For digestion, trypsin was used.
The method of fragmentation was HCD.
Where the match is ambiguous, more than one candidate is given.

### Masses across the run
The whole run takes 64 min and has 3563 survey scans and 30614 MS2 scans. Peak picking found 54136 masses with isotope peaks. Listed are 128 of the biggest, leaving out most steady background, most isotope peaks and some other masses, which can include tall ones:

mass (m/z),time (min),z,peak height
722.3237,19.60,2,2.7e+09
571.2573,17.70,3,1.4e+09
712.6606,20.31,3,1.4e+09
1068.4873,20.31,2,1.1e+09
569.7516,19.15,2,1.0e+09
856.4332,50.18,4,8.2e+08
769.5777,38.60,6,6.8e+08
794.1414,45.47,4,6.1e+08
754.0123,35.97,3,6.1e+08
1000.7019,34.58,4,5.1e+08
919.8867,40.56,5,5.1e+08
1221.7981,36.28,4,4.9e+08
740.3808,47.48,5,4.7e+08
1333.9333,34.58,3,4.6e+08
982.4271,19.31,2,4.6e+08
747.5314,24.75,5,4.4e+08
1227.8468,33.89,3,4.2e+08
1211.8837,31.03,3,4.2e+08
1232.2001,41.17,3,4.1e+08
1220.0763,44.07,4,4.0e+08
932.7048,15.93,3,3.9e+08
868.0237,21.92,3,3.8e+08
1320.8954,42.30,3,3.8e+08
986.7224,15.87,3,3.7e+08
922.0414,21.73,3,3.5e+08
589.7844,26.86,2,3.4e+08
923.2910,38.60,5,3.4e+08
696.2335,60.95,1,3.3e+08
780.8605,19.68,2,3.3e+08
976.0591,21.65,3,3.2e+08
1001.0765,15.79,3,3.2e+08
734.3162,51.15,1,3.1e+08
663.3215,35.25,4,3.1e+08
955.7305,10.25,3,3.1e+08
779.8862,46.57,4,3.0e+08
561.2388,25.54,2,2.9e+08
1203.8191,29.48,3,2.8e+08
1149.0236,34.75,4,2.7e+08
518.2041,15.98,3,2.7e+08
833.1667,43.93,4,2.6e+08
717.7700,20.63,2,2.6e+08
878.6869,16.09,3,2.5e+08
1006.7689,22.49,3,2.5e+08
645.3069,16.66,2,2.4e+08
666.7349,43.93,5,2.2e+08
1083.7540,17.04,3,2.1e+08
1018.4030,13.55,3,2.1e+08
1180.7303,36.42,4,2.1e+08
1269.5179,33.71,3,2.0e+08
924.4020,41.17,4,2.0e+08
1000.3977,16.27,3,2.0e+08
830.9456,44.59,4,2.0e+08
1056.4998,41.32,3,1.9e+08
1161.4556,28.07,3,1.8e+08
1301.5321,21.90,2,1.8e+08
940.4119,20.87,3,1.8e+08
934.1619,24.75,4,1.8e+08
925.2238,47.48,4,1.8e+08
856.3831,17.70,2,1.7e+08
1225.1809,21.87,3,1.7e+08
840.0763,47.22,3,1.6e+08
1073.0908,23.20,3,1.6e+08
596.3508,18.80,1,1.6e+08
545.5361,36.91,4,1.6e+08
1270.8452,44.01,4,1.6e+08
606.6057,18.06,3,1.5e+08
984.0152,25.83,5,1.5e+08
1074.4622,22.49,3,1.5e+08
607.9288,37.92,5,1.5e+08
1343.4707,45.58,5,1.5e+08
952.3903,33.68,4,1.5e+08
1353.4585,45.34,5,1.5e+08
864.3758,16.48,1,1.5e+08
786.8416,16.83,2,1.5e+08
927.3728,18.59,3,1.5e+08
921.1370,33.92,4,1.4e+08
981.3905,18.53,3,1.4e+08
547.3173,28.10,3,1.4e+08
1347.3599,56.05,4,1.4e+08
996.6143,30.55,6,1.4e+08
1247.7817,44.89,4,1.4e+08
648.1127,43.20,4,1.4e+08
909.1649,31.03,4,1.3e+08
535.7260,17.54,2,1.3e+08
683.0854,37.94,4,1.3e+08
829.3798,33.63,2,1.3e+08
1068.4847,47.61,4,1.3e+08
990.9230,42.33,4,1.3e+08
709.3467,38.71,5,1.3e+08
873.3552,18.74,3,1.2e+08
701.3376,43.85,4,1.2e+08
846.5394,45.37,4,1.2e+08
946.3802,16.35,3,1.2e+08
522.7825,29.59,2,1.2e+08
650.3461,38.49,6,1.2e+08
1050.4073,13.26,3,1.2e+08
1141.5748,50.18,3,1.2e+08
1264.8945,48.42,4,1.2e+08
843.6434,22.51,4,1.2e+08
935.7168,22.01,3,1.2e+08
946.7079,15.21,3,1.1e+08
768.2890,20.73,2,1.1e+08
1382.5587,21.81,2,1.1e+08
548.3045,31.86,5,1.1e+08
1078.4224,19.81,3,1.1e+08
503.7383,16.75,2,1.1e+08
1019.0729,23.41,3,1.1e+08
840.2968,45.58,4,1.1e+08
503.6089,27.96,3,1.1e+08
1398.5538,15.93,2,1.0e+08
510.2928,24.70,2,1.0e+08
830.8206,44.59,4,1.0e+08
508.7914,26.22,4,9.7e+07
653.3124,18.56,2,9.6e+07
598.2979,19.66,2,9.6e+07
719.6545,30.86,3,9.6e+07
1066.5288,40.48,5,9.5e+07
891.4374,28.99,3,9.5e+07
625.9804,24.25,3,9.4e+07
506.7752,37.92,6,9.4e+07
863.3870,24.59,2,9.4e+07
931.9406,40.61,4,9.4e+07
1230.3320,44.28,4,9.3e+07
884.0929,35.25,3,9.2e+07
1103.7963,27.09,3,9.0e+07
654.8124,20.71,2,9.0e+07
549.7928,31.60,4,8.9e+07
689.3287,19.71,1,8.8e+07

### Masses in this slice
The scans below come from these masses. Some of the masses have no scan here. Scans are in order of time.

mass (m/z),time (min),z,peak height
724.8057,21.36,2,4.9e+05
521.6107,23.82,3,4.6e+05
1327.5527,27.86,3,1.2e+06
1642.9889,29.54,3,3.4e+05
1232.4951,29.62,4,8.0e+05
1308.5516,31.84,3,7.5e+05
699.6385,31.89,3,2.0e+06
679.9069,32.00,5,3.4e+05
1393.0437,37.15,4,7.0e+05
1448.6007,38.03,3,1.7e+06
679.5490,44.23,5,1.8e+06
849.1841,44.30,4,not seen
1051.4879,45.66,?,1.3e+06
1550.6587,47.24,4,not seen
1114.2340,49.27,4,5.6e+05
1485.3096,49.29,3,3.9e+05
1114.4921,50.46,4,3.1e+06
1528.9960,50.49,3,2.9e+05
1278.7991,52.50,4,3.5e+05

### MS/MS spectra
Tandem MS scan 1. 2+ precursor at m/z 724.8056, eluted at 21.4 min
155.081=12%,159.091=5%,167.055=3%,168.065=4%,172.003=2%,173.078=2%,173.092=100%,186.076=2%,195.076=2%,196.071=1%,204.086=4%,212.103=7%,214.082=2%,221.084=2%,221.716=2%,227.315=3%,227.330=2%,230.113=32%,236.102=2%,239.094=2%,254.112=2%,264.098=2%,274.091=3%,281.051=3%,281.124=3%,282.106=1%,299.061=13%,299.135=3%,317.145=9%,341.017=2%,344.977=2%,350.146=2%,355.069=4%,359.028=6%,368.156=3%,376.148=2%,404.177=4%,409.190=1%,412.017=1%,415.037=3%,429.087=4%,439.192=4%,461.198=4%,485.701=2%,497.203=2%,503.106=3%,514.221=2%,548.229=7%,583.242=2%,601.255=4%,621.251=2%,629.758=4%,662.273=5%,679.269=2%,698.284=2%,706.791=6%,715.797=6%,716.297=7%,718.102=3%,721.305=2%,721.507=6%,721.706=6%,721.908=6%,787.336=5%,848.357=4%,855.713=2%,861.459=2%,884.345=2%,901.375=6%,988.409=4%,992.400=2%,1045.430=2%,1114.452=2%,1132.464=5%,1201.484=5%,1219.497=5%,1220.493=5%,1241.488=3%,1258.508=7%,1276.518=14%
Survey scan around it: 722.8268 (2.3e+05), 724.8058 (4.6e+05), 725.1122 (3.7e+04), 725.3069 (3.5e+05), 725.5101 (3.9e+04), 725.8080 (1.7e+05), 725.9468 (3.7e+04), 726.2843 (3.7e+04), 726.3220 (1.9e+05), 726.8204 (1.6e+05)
Peak identities:
mz,ion
173.092,y2 +PG
230.113,y3 +G
317.145,y4 +S
404.177,y5 +S
461.198,y6 +G
548.229,y7 +S
662.273,y8 +N
848.357,y9 +W
992.400,y11 +GS
212.103,b2 +NP
299.135,b3 +S
514.221,b6 +SAG
601.255,b7 +S
787.336,b8 +W
901.375,b9 +N
988.409,b10 +S
1045.430,b11 +G
1132.464,b12 +S
1219.497,b13 +S
1276.518,b14 +G
155.081,y2-18
195.076,b2-17
281.124,b3-18
282.106,b3-17
368.156,b4-18
439.192,b5-18
497.203,b6-17
583.242,b7-18
884.345,b9-17
1114.452,b12-18
1201.484,b13-18
1258.508,b14-18
715.797,parent-18(2+)
716.297,parent-17(2+)
159.091,immonium W
1220.493,b13 13C
Top hit: NPSSAGSWNSGSSGPG
Confidence: confident

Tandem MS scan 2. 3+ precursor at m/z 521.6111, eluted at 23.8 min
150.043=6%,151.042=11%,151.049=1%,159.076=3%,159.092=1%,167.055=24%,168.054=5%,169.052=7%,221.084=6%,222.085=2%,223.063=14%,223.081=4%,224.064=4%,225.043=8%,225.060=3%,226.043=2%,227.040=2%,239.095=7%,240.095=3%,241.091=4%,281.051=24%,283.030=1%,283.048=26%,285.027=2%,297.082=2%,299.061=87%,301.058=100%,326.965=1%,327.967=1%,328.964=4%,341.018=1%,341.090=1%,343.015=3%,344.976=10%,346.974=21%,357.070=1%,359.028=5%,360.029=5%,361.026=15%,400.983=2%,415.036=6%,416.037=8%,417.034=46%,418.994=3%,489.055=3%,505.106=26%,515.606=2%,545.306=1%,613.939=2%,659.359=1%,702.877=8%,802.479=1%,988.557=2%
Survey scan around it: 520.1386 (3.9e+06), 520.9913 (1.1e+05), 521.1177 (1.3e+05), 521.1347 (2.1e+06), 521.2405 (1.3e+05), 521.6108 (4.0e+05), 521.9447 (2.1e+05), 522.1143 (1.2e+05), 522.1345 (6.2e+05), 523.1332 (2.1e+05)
Peak identities:
mz,ion
802.479,y7
988.557,y8 +W
545.306,y9(2+) +T
659.359,y11(2+) +DL
702.877,y12(2+) +S
159.076,b2 +SA
515.606,parent-18(3+)
159.092,immonium W
Top hit: SASDLTWDNLKGKK
Confidence: probable

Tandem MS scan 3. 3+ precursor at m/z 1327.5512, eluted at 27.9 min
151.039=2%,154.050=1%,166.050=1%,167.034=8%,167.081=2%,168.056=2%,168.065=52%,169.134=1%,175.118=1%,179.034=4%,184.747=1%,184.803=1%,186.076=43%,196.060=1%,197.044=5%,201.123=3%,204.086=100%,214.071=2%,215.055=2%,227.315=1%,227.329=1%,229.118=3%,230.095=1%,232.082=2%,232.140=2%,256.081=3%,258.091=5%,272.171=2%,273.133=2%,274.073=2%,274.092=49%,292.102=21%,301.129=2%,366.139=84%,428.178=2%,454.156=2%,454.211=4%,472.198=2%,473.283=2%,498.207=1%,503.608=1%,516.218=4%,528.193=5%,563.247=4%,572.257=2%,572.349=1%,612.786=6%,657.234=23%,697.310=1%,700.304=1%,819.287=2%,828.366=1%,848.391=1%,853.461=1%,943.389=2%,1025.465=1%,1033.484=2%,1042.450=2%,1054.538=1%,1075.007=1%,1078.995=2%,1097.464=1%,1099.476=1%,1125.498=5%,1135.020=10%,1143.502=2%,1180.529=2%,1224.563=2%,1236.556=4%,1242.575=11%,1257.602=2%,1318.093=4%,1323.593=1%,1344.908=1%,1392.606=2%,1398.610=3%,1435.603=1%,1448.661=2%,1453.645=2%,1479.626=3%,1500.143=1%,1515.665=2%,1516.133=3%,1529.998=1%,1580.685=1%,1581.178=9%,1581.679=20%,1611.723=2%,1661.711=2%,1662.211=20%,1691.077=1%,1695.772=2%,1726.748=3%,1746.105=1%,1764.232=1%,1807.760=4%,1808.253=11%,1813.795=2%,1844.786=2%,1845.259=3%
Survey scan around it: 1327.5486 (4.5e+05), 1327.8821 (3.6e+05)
Peak identities: none made
Top hit: no peptide assigned

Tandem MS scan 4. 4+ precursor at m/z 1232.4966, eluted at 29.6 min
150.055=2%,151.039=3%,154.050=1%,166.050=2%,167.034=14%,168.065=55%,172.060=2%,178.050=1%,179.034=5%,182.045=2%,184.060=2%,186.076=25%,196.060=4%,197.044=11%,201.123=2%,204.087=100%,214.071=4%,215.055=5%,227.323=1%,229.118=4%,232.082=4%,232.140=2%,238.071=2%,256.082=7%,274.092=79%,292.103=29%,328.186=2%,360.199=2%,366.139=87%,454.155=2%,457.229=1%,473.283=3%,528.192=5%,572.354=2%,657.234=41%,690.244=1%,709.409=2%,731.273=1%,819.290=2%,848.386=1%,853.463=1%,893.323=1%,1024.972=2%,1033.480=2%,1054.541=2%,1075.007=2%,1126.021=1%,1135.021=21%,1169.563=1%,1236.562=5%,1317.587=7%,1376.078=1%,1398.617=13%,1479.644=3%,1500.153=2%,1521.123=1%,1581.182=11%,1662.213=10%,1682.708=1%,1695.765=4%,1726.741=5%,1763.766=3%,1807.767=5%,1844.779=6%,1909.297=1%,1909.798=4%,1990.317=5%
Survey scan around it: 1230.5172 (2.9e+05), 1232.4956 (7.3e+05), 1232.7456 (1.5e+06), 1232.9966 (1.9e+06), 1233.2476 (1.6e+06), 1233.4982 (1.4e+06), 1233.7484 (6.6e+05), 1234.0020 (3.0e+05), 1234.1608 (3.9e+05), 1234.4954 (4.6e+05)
Peak identities:
mz,ion
232.140,y2 +GR
360.199,y3 +Q
473.283,y4 +L
572.354,y5 +V
709.409,y6 +H
853.463,y8 +GS
1054.541,y10 +SN
1169.563,y11 +D
229.118,b2 +DI
328.186,b3 +V
457.229,b4 +E
201.123,a2
168.065,HexNAc-2H2O oxonium
186.076,HexNAc-H2O oxonium
204.087,HexNAc oxonium
274.092,NeuAc-H2O oxonium
292.103,NeuAc oxonium
366.139,HexHexNAc oxonium
528.192,Hex2HexNAc oxonium
657.234,HexHexNAcNeuAc oxonium
1033.480,Y0(2+)
1135.021,Y1(2+)
1236.562,Y2(2+)
1317.587,Y3(2+)
1398.617,Y4(2+)
1479.644,Y5(2+)
Top hit: DIVEYYNDSNGSHVLQGR plus an N-glycan of composition HexNAc5Hex6NeuAc3 (+2861.000 Da), site not determined
Confidence: probable

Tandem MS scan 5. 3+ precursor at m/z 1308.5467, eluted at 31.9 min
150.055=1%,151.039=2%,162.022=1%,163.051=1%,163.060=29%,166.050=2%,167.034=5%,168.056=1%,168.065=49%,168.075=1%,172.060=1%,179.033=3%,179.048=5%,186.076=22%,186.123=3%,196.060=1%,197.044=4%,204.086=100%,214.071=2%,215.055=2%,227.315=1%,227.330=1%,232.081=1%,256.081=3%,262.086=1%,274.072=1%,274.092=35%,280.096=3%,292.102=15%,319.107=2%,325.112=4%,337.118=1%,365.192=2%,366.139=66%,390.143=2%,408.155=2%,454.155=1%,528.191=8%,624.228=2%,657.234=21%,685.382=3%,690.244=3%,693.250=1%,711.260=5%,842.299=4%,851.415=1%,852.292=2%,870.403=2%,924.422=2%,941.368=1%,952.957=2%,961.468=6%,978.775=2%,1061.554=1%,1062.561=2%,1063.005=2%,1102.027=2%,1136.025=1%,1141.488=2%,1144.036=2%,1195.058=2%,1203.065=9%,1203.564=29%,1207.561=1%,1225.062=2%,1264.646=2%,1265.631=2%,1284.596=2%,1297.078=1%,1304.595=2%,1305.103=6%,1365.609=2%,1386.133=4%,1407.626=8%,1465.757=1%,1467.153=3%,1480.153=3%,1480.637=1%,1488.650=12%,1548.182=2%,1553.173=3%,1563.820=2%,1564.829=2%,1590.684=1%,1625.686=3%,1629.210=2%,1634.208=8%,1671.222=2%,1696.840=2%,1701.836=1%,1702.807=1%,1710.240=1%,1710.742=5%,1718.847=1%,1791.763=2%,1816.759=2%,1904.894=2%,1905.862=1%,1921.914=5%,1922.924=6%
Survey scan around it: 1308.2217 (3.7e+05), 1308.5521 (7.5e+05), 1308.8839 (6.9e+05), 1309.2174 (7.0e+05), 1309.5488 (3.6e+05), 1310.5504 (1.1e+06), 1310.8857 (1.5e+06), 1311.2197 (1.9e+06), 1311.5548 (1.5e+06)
Peak identities: none made
Top hit: none found

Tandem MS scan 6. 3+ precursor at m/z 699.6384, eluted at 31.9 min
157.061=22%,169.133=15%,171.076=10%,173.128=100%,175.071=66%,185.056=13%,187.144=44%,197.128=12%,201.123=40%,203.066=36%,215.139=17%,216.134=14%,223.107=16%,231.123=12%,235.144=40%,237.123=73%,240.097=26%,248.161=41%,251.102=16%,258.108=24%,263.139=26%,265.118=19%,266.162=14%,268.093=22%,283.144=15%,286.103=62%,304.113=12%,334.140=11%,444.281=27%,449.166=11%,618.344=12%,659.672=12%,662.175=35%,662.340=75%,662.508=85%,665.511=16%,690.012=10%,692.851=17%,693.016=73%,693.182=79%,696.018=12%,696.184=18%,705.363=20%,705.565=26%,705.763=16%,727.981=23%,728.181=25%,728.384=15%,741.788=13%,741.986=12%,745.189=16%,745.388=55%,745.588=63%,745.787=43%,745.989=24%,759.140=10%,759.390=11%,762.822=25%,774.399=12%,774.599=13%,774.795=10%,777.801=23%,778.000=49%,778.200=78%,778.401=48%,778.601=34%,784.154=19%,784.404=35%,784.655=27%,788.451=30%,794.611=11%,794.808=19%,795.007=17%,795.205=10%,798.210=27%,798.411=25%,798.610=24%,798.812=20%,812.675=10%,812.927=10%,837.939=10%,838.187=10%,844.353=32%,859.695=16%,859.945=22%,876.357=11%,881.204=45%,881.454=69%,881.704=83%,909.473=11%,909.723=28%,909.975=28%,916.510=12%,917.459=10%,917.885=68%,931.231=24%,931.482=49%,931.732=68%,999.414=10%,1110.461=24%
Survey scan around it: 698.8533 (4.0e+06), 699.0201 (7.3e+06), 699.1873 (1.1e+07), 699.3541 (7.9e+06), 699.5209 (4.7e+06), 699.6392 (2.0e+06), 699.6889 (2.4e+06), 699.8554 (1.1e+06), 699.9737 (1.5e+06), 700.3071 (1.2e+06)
Peak identities:
mz,ion
876.357,y7
1110.461,y9 +SF
762.822,y13(2+)
844.353,y14(2+) +Y
917.885,y15(2+) +F
999.414,y16(2+) +Y
263.139,b2 +VY
235.144,a2
Top hit: VYFYGDEISFSC(+57.02)HETSR
Confidence: likely

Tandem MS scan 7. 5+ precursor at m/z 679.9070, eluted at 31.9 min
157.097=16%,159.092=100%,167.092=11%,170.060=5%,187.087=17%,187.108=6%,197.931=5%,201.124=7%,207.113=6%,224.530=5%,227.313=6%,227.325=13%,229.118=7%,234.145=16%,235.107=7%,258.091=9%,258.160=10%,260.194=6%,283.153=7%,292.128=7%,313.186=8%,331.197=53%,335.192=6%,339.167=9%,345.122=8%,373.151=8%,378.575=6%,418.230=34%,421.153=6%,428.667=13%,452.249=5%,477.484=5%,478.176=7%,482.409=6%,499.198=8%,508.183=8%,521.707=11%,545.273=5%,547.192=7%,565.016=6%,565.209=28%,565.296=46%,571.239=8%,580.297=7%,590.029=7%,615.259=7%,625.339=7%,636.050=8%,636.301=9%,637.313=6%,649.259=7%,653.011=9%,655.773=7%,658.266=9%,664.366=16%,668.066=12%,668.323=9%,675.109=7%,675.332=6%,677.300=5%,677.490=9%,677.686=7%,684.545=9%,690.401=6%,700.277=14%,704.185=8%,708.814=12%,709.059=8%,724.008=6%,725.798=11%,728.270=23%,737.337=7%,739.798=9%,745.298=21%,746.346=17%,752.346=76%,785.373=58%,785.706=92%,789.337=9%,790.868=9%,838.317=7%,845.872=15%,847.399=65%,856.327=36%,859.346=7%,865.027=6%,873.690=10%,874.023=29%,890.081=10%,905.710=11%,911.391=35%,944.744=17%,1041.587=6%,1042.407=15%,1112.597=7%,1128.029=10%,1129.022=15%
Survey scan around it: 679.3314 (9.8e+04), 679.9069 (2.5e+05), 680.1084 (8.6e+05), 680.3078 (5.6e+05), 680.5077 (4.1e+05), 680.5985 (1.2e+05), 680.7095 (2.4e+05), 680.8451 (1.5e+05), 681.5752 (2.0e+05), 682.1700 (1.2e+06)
Peak identities:
mz,ion
234.145,y2 +SK
331.197,y3 +P
418.230,y4 +S
565.296,y5 +F
283.153,y5(2+)
664.366,y6 +V
1112.597,y10
625.339,y11(2+) +H
637.313,y16(3+)
1128.029,y19(2+) +SEE
752.346,y19(3+)
785.373,y20(3+) +V
847.399,y21(3+) +W
890.081,y22(3+) +Q
345.122,b3 +SPC(+57.02)
508.183,b4 +Y
565.209,b5 +G
728.270,b6 +Y
856.327,b7 +Q
1042.407,b8 +W
873.690,b21(3+)
911.391,b22(3+) +L
313.186,y3-18
547.192,b5-18
838.317,b7-18
157.097,a2
700.277,a6
187.108,internal-VS
207.113,internal-AY-28
235.107,internal-AY
258.091,internal-PC(+57.02)
292.128,internal-YQ
421.153,internal-PC(+57.02)Y
478.176,internal-PC(+57.02)YG
159.092,immonium W
785.706,y20(3+) 13C
874.023,b21(3+) 13C
Top hit: SPC(+57.02)YGYQWVSEEHEEAH(+57.02)HTAYLVFSPSK
Confidence: unlikely
Other contenders: SPC(+57.02)YGYQWVSEEH(+57.02)EEAHHTAYLVFSPSK [unlikely]; SPC(+57.02)YGYQWVSEEHEEAHH(+57.02)TAYLVFSPSK [unlikely]; SPC(+57.02)YGYQWVSEEHEE(+57.02)AHHTAYLVFSPSK [unlikely]
Too few site-determining ions to place the modification firmly.

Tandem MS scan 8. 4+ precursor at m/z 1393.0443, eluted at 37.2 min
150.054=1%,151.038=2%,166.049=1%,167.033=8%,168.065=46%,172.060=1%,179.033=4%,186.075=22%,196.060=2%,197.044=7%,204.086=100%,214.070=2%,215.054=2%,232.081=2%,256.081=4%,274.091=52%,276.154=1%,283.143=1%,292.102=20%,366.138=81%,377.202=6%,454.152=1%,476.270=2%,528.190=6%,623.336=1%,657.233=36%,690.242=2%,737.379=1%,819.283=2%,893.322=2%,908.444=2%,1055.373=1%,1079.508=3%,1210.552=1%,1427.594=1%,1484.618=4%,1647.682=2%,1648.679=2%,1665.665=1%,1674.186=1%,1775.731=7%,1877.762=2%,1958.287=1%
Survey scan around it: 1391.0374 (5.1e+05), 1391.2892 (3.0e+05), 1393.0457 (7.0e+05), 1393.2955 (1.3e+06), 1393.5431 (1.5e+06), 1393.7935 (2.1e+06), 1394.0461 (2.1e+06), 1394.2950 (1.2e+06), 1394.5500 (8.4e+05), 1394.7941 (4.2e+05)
Peak identities:
mz,ion
276.154,y2 +EK
377.202,y3 +T
476.270,y4 +V
623.336,y5 +F
737.379,y6 +N
908.444,y8 +GN
1079.508,y10 +GN
1210.552,y11 +M
1427.594,y13 +GC(+57.02)
1484.618,y14 +G
1647.682,y15 +Y
1775.731,y16 +Q
283.143,a2
168.065,HexNAc-2H2O oxonium
186.075,HexNAc-H2O oxonium
204.086,HexNAc oxonium
274.091,NeuAc-H2O oxonium
292.102,NeuAc oxonium
366.138,HexHexNAc oxonium
528.190,Hex2HexNAc oxonium
657.233,HexHexNAcNeuAc oxonium
1674.186,Y0(2+)
1958.287,Y3(2+)
1648.679,y15 13C
Top hit: YFYNGTSMAC(+57.02)ETFQYGGC(+57.02)MGNGNNFVTEK with an N-glycan of about 2222 Da, composition not settled
Confidence: probable

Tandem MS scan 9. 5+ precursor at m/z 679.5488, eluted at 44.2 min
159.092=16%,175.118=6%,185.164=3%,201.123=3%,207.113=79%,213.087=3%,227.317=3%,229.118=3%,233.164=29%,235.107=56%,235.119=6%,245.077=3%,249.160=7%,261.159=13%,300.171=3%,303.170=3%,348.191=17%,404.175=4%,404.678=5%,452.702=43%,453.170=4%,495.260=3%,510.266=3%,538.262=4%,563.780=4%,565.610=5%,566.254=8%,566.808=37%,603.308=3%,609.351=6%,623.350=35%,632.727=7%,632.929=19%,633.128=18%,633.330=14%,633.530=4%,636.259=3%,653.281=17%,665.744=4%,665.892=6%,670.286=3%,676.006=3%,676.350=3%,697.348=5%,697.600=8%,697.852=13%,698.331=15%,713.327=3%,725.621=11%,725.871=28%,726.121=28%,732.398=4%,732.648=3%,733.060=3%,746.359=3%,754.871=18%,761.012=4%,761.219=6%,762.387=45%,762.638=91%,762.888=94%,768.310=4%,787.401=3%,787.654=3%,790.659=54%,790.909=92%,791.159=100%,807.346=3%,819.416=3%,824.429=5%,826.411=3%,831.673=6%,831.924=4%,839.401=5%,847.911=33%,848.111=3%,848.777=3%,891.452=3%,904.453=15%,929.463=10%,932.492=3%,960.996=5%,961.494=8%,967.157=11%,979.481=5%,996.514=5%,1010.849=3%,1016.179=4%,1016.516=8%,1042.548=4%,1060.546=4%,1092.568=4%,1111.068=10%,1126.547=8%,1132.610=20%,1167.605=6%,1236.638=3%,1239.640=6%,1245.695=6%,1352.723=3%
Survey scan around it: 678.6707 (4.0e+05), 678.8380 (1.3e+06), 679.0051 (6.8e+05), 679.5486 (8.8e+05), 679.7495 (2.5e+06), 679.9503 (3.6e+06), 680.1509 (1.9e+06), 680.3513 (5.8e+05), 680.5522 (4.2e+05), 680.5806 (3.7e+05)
Peak identities:
mz,ion
175.118,y1 +R
653.281,y5
768.310,y6 +D
698.331,y11(2+)
754.871,y12(2+) +L
847.911,y13(2+) +W
565.610,y13(3+)
904.453,y14(2+) +I
603.308,y14(3+)
960.996,y15(2+) +L
996.514,y16(2+) +A
1060.546,y17(2+) +Q
1111.068,y18(2+) +T
1167.605,y19(2+) +I
824.429,y20(3+) +H
848.111,y21(3+) +A
929.463,y23(3+) +DE
967.157,y24(3+) +I
1016.179,y25(3+) +F
632.727,y26(5+) +I
235.107,b2 +AY
348.191,b3 +I
495.260,b4 +F
636.259,y5-17
746.359,y12-17(2+)
839.401,y13-17(2+)
207.113,a2
453.170,internal-DEAH
159.092,immonium W
632.929,y26(5+) 13C
633.128,y26(5+) 13C2
633.330,y26(5+) 13C3
961.494,y15(2+) 13C
1016.516,y25(3+) 13C
Top hit: AYIFIDEAHITQALIWLSQRQKDNGC(+57.02)FR
Confidence: confident

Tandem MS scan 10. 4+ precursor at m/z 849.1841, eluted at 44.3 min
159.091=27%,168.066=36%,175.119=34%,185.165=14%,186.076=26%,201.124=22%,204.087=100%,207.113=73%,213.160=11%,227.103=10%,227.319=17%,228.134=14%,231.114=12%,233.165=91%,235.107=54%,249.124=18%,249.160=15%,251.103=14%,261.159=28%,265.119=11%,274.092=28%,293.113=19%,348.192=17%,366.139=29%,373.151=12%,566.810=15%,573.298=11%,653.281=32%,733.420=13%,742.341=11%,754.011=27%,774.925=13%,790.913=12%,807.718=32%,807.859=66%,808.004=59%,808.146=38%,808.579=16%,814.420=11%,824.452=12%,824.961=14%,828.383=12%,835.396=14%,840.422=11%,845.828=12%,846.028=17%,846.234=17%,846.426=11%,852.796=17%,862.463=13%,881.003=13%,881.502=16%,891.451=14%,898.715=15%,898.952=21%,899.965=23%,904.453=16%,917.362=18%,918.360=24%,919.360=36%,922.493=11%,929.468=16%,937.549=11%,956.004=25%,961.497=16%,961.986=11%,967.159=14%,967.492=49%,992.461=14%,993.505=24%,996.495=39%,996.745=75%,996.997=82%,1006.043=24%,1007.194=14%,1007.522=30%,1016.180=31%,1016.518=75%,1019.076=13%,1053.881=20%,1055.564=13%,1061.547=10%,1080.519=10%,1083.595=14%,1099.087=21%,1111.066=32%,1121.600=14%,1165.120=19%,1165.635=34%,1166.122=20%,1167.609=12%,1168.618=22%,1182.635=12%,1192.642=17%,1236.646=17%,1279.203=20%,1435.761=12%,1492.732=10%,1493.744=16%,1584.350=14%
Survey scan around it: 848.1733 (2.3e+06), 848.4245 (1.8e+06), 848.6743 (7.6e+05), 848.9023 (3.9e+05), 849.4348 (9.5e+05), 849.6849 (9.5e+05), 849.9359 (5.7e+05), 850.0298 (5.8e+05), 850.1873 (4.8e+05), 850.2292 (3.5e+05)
The same neutral mass as scan 9, at another charge and at about the same time. Shared peaks include scan 9's y1, y5, y14(2+), y18(2+), y19(2+), y23(3+), y24(3+) and y25(3+).
Peak identities:
mz,ion
175.119,y1 +R
653.281,y5
904.453,y14(2+)
1111.066,y18(2+)
1167.609,y19(2+) +I
929.468,y23(3+)
967.159,y24(3+) +I
1016.180,y25(3+) +F
1053.881,y26(3+) +I
235.107,b2 +AY
348.192,b3 +I
207.113,a2
159.091,immonium W
1016.518,y25(3+) 13C
Top hit: AYIFIDEAHITQALIWLSQRQKDNGC(+57.02)FR
Confidence: probable
Probable second peptide in the scan: FINDYGTHYITSGSMGGIYEYILVIDKAKMESLGITSR, 5+, precursor 849.43. Ions: b2 261.159, y7 733.420, y8 862.463, y9 993.505, y10 1121.600, y11 1192.642, y13 1435.761

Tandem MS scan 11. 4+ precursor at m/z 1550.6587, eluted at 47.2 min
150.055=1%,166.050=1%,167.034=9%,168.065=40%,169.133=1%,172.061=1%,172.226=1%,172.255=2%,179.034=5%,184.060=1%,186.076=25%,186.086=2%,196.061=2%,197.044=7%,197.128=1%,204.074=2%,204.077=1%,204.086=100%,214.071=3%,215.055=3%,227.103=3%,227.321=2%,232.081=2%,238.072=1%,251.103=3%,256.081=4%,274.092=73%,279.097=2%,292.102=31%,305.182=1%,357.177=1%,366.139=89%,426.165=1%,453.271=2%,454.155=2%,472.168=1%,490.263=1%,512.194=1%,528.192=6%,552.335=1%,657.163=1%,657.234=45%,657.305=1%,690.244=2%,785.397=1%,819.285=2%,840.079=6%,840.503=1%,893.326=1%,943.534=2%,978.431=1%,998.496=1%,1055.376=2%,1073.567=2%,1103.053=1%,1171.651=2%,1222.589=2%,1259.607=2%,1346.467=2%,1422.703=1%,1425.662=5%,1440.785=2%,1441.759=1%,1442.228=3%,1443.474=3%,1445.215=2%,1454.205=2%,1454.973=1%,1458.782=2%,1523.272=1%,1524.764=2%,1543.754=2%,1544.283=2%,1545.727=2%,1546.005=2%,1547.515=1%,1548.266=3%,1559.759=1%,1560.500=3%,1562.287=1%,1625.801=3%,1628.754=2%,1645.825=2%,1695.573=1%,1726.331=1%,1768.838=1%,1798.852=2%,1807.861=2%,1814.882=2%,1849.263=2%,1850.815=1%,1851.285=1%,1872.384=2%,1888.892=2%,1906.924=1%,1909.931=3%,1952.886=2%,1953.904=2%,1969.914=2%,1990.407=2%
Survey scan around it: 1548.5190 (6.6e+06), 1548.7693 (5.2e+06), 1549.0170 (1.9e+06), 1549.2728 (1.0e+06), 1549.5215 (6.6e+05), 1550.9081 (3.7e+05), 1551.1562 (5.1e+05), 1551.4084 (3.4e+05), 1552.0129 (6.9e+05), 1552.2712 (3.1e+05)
Peak identities: none made
Top hit: unidentified

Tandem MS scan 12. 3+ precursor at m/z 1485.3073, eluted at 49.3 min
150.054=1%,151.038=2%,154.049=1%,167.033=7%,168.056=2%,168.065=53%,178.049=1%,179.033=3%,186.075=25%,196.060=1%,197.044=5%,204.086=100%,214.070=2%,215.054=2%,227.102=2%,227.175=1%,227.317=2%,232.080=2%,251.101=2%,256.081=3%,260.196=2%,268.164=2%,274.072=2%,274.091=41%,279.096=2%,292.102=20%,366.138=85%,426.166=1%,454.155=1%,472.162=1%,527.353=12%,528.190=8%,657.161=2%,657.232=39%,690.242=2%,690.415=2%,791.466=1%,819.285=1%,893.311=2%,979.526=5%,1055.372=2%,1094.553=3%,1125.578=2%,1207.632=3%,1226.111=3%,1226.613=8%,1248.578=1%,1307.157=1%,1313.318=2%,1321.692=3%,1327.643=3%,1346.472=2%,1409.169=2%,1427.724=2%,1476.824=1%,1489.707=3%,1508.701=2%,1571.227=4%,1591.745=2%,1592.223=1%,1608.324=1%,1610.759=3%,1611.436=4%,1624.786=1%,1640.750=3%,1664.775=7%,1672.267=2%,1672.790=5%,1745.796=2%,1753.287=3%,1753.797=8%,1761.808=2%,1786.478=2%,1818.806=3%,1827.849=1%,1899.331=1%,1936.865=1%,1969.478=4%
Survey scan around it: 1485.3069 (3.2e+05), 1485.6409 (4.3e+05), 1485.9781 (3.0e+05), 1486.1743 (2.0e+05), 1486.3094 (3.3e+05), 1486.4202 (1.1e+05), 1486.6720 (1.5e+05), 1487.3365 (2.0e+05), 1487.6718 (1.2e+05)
Peak identities:
mz,ion
260.196,y2 +IK
527.353,y5 +PGI
690.415,y6 +Y
791.466,y7 +T
979.526,y9 +GM
1094.553,y10 +D
1207.632,y11 +I
168.065,HexNAc-2H2O oxonium
186.075,HexNAc-H2O oxonium
204.086,HexNAc oxonium
274.091,NeuAc-H2O oxonium
292.102,NeuAc oxonium
366.138,HexHexNAc oxonium
528.190,Hex2HexNAc oxonium
657.232,HexHexNAcNeuAc oxonium
1226.111,Y1(2+)
1327.643,Y2(2+)
1489.707,Y4(2+)
227.175,internal-II
268.164,internal-PGI
1226.613,Y1(2+) 13C
Top hit: AFITN(+2204.77)FSM(+15.99)IIDGMTYPGIIK isolated at M+1
Confidence: probable

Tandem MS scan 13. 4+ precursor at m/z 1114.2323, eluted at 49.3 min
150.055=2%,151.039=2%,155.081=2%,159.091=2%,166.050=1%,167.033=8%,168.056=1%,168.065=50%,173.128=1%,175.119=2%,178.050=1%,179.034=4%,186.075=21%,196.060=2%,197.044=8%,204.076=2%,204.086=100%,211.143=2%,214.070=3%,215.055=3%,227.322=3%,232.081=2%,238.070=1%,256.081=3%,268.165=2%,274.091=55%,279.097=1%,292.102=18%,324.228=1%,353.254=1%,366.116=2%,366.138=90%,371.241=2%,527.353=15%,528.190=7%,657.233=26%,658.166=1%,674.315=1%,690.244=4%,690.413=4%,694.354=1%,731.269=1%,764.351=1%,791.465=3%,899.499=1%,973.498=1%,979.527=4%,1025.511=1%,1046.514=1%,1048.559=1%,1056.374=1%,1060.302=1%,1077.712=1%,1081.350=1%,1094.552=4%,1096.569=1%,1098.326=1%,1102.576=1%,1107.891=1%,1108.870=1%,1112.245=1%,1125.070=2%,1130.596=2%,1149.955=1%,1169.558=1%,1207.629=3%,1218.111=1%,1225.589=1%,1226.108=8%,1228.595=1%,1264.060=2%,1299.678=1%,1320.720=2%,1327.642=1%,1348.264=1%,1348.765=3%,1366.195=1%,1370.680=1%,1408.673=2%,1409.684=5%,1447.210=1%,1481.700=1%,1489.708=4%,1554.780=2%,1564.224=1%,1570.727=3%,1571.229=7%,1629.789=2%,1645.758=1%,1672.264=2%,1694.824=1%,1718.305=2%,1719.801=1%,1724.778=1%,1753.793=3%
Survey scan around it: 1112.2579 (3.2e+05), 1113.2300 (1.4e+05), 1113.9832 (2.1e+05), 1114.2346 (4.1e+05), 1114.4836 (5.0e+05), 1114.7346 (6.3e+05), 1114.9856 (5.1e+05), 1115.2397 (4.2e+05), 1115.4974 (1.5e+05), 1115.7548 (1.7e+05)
Peak identities:
mz,ion
527.353,y5
690.413,y6 +Y
791.465,y7 +T
979.527,y9 +GM
1094.552,y10 +D
1207.629,y11 +I
1320.720,y12 +I
1554.780,y14 +SM(+15.99)
694.354,b6
168.065,HexNAc-2H2O oxonium
186.075,HexNAc-H2O oxonium
204.086,HexNAc oxonium
274.091,NeuAc-H2O oxonium
292.102,NeuAc oxonium
366.138,HexHexNAc oxonium
528.190,Hex2HexNAc oxonium
657.233,HexHexNAcNeuAc oxonium
1226.108,Y1(2+)
1327.642,Y2(2+)
1408.673,Y3(2+)
1489.708,Y4(2+)
1570.727,Y5(2+)
155.081,internal-PG
268.165,internal-PGI
1571.229,Y5(2+) 13C
Top hit: AFITN(+2204.77)FSM(+15.99)IIDGMTYPGIIK isolated at M+1
Confidence: probable

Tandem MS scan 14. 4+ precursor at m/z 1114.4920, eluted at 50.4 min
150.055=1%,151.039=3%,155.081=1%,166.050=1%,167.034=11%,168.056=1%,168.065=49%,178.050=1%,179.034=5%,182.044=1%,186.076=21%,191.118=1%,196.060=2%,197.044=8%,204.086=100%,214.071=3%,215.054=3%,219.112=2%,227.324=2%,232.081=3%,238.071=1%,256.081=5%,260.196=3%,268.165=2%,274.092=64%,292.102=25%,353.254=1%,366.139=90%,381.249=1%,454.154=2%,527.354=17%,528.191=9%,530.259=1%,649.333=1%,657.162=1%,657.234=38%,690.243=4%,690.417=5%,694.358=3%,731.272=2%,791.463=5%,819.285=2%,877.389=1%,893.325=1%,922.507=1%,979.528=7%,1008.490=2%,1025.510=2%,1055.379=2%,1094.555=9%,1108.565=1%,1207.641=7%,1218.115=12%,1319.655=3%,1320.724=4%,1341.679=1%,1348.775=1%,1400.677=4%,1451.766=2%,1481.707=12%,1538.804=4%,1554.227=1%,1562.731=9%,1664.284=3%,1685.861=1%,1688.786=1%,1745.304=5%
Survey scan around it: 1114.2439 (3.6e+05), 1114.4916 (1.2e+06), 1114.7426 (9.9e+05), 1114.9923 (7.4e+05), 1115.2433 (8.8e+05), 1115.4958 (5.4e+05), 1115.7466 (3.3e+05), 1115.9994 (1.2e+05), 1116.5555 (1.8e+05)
Peak identities:
mz,ion
260.196,y2 +IK
527.354,y5 +PGI
690.417,y6 +Y
791.463,y7 +T
922.507,y8 +M
979.528,y9 +G
1094.555,y10 +D
1207.641,y11 +I
1320.724,y12 +I
1451.766,y13 +M
1538.804,y14 +S
1685.861,y15 +F
219.112,b2 +AF
694.358,b6
1025.510,b9 +SMI
530.259,b5-17
1008.490,b9-17
1688.786,b15-17
191.118,a2
168.065,HexNAc-2H2O oxonium
186.076,HexNAc-H2O oxonium
204.086,HexNAc oxonium
366.139,HexHexNAc oxonium
528.191,Hex2HexNAc oxonium
1218.115,Y1(2+)
1319.655,Y2(2+)
1400.677,Y3(2+)
1481.707,Y4(2+)
1562.731,Y5(2+)
155.081,internal-PG
268.165,internal-PGI
381.249,internal-PGII
Top hit: AFITNFSMIIDGMTYPGIIK with an N-glycan of about 2223 Da, composition not settled
Confidence: probable

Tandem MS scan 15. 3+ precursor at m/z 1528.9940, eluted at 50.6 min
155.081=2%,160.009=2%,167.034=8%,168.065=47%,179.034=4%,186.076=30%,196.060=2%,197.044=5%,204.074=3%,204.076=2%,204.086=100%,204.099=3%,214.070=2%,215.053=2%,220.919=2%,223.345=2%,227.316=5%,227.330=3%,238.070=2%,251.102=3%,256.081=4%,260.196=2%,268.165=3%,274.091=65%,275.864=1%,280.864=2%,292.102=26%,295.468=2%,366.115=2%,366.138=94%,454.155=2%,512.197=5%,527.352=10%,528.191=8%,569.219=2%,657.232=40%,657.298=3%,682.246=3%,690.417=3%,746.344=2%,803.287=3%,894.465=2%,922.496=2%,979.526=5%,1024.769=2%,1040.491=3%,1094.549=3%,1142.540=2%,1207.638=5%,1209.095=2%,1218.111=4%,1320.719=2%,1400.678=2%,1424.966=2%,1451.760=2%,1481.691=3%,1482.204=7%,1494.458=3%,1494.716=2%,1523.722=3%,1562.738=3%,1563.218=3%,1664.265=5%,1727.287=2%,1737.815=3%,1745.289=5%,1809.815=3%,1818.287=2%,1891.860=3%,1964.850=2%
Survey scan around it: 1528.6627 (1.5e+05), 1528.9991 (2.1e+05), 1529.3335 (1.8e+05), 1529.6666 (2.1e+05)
Peak identities:
mz,ion
260.196,y2 +IK
527.352,y5 +PGI
690.417,y6 +Y
922.496,y8 +MT
979.526,y9 +G
1094.549,y10 +D
1207.638,y11 +I
1320.719,y12 +I
1451.760,y13 +M
168.065,HexNAc-2H2O oxonium
186.076,HexNAc-H2O oxonium
204.086,HexNAc oxonium
274.091,NeuAc-H2O oxonium
292.102,NeuAc oxonium
366.138,HexHexNAc oxonium
512.197,HexHexNAcFuc oxonium
528.191,Hex2HexNAc oxonium
657.232,HexHexNAcNeuAc oxonium
1218.111,Y1(2+)
1400.678,Y3(2+)
1481.691,Y4(2+)
1562.738,Y5(2+)
155.081,internal-PG
268.165,internal-PGI
1482.204,Y4(2+) 13C
Top hit: AFITN(+2350.83)FSMIIDGMTYPGIIK isolated at M+2
Confidence: probable

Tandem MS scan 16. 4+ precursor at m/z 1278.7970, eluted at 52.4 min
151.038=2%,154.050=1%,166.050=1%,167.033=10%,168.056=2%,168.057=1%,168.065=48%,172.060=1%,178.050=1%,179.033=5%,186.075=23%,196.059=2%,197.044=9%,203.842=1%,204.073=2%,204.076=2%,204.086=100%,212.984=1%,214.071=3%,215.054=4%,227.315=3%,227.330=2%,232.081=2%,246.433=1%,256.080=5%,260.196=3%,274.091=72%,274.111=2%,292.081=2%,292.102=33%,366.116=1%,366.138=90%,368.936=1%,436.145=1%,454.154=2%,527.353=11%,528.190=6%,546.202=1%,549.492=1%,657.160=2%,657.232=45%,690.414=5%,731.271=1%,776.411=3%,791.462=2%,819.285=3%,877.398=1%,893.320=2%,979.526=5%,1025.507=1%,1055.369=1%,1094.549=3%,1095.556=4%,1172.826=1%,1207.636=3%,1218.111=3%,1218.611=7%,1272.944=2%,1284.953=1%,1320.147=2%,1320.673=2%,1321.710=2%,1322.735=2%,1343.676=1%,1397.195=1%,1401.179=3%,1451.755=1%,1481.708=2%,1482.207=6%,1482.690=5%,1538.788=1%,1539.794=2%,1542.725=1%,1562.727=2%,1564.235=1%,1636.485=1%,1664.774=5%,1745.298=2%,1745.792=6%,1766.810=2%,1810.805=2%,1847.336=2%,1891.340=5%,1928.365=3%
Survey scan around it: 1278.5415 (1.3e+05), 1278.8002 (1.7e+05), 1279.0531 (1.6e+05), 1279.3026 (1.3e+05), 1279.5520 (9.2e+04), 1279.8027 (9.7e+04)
Peak identities:
mz,ion
260.196,y2 +IK
527.353,y5 +PGI
690.414,y6 +Y
791.462,y7 +T
979.526,y9 +GM
1094.549,y10 +D
1207.636,y11 +I
1451.755,y13 +MI
1538.788,y14 +S
1025.507,b9
1542.725,b14
168.065,HexNAc-2H2O oxonium
186.075,HexNAc-H2O oxonium
204.086,HexNAc oxonium
366.138,HexHexNAc oxonium
528.190,Hex2HexNAc oxonium
1218.111,Y1(2+)
1481.708,Y4(2+)
1562.727,Y5(2+)
1095.556,y10 13C
1218.611,Y1(2+) 13C
1482.207,Y4(2+) 13C
1539.794,y14 13C
Top hit: AFITNFSMIIDGMTYPGIIK, glycosylated (about 2880 Da of glycan, composition uncertain)
Confidence: probable

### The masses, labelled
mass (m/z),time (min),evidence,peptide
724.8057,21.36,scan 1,NPSSAGSWNSGSSGPG
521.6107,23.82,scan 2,SASDLTWDNLKGKK
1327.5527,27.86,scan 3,unknown
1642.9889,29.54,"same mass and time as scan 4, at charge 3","DIVEYYNDSNGSHVLQGR, carrying an N-glycan of composition HexNAc5Hex6NeuAc3 (+2861.000 Da) at an undetermined site"
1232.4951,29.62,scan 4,"DIVEYYNDSNGSHVLQGR and an N-glycan of composition HexNAc5Hex6NeuAc3 (+2861.000 Da), position not fixed by the fragments"
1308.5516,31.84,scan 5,unknown
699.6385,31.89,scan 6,VYFYGDEISFSC(+57.02)HETSR (uncertain)
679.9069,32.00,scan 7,SPC(+57.02)YGYQWVSEEHEEAH(+57.02)HTAYLVFSPSK (only a guess)
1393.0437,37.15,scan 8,"YFYNGTSMAC(+57.02)ETFQYGGC(+57.02)MGNGNNFVTEK, glycosylated (about 2222 Da of glycan, composition uncertain)"
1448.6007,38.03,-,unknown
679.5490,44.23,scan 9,AYIFIDEAHITQALIWLSQRQKDNGC(+57.02)FR
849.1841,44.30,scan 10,AYIFIDEAHITQALIWLSQRQKDNGC(+57.02)FR
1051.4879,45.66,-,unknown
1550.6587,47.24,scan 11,unknown
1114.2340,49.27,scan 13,AFITN(+2204.77)FSM(+15.99)IIDGMTYPGIIK isolated at M+1
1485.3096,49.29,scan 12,AFITN(+2204.77)FSM(+15.99)IIDGMTYPGIIK isolated at M+1
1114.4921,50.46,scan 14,"AFITNFSMIIDGMTYPGIIK, glycosylated (about 2223 Da of glycan, composition uncertain)"
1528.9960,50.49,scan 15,AFITN(+2350.83)FSMIIDGMTYPGIIK isolated at M+2
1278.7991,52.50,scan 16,AFITNFSMIIDGMTYPGIIK plus an N-glycan near 2880 Da; its composition is open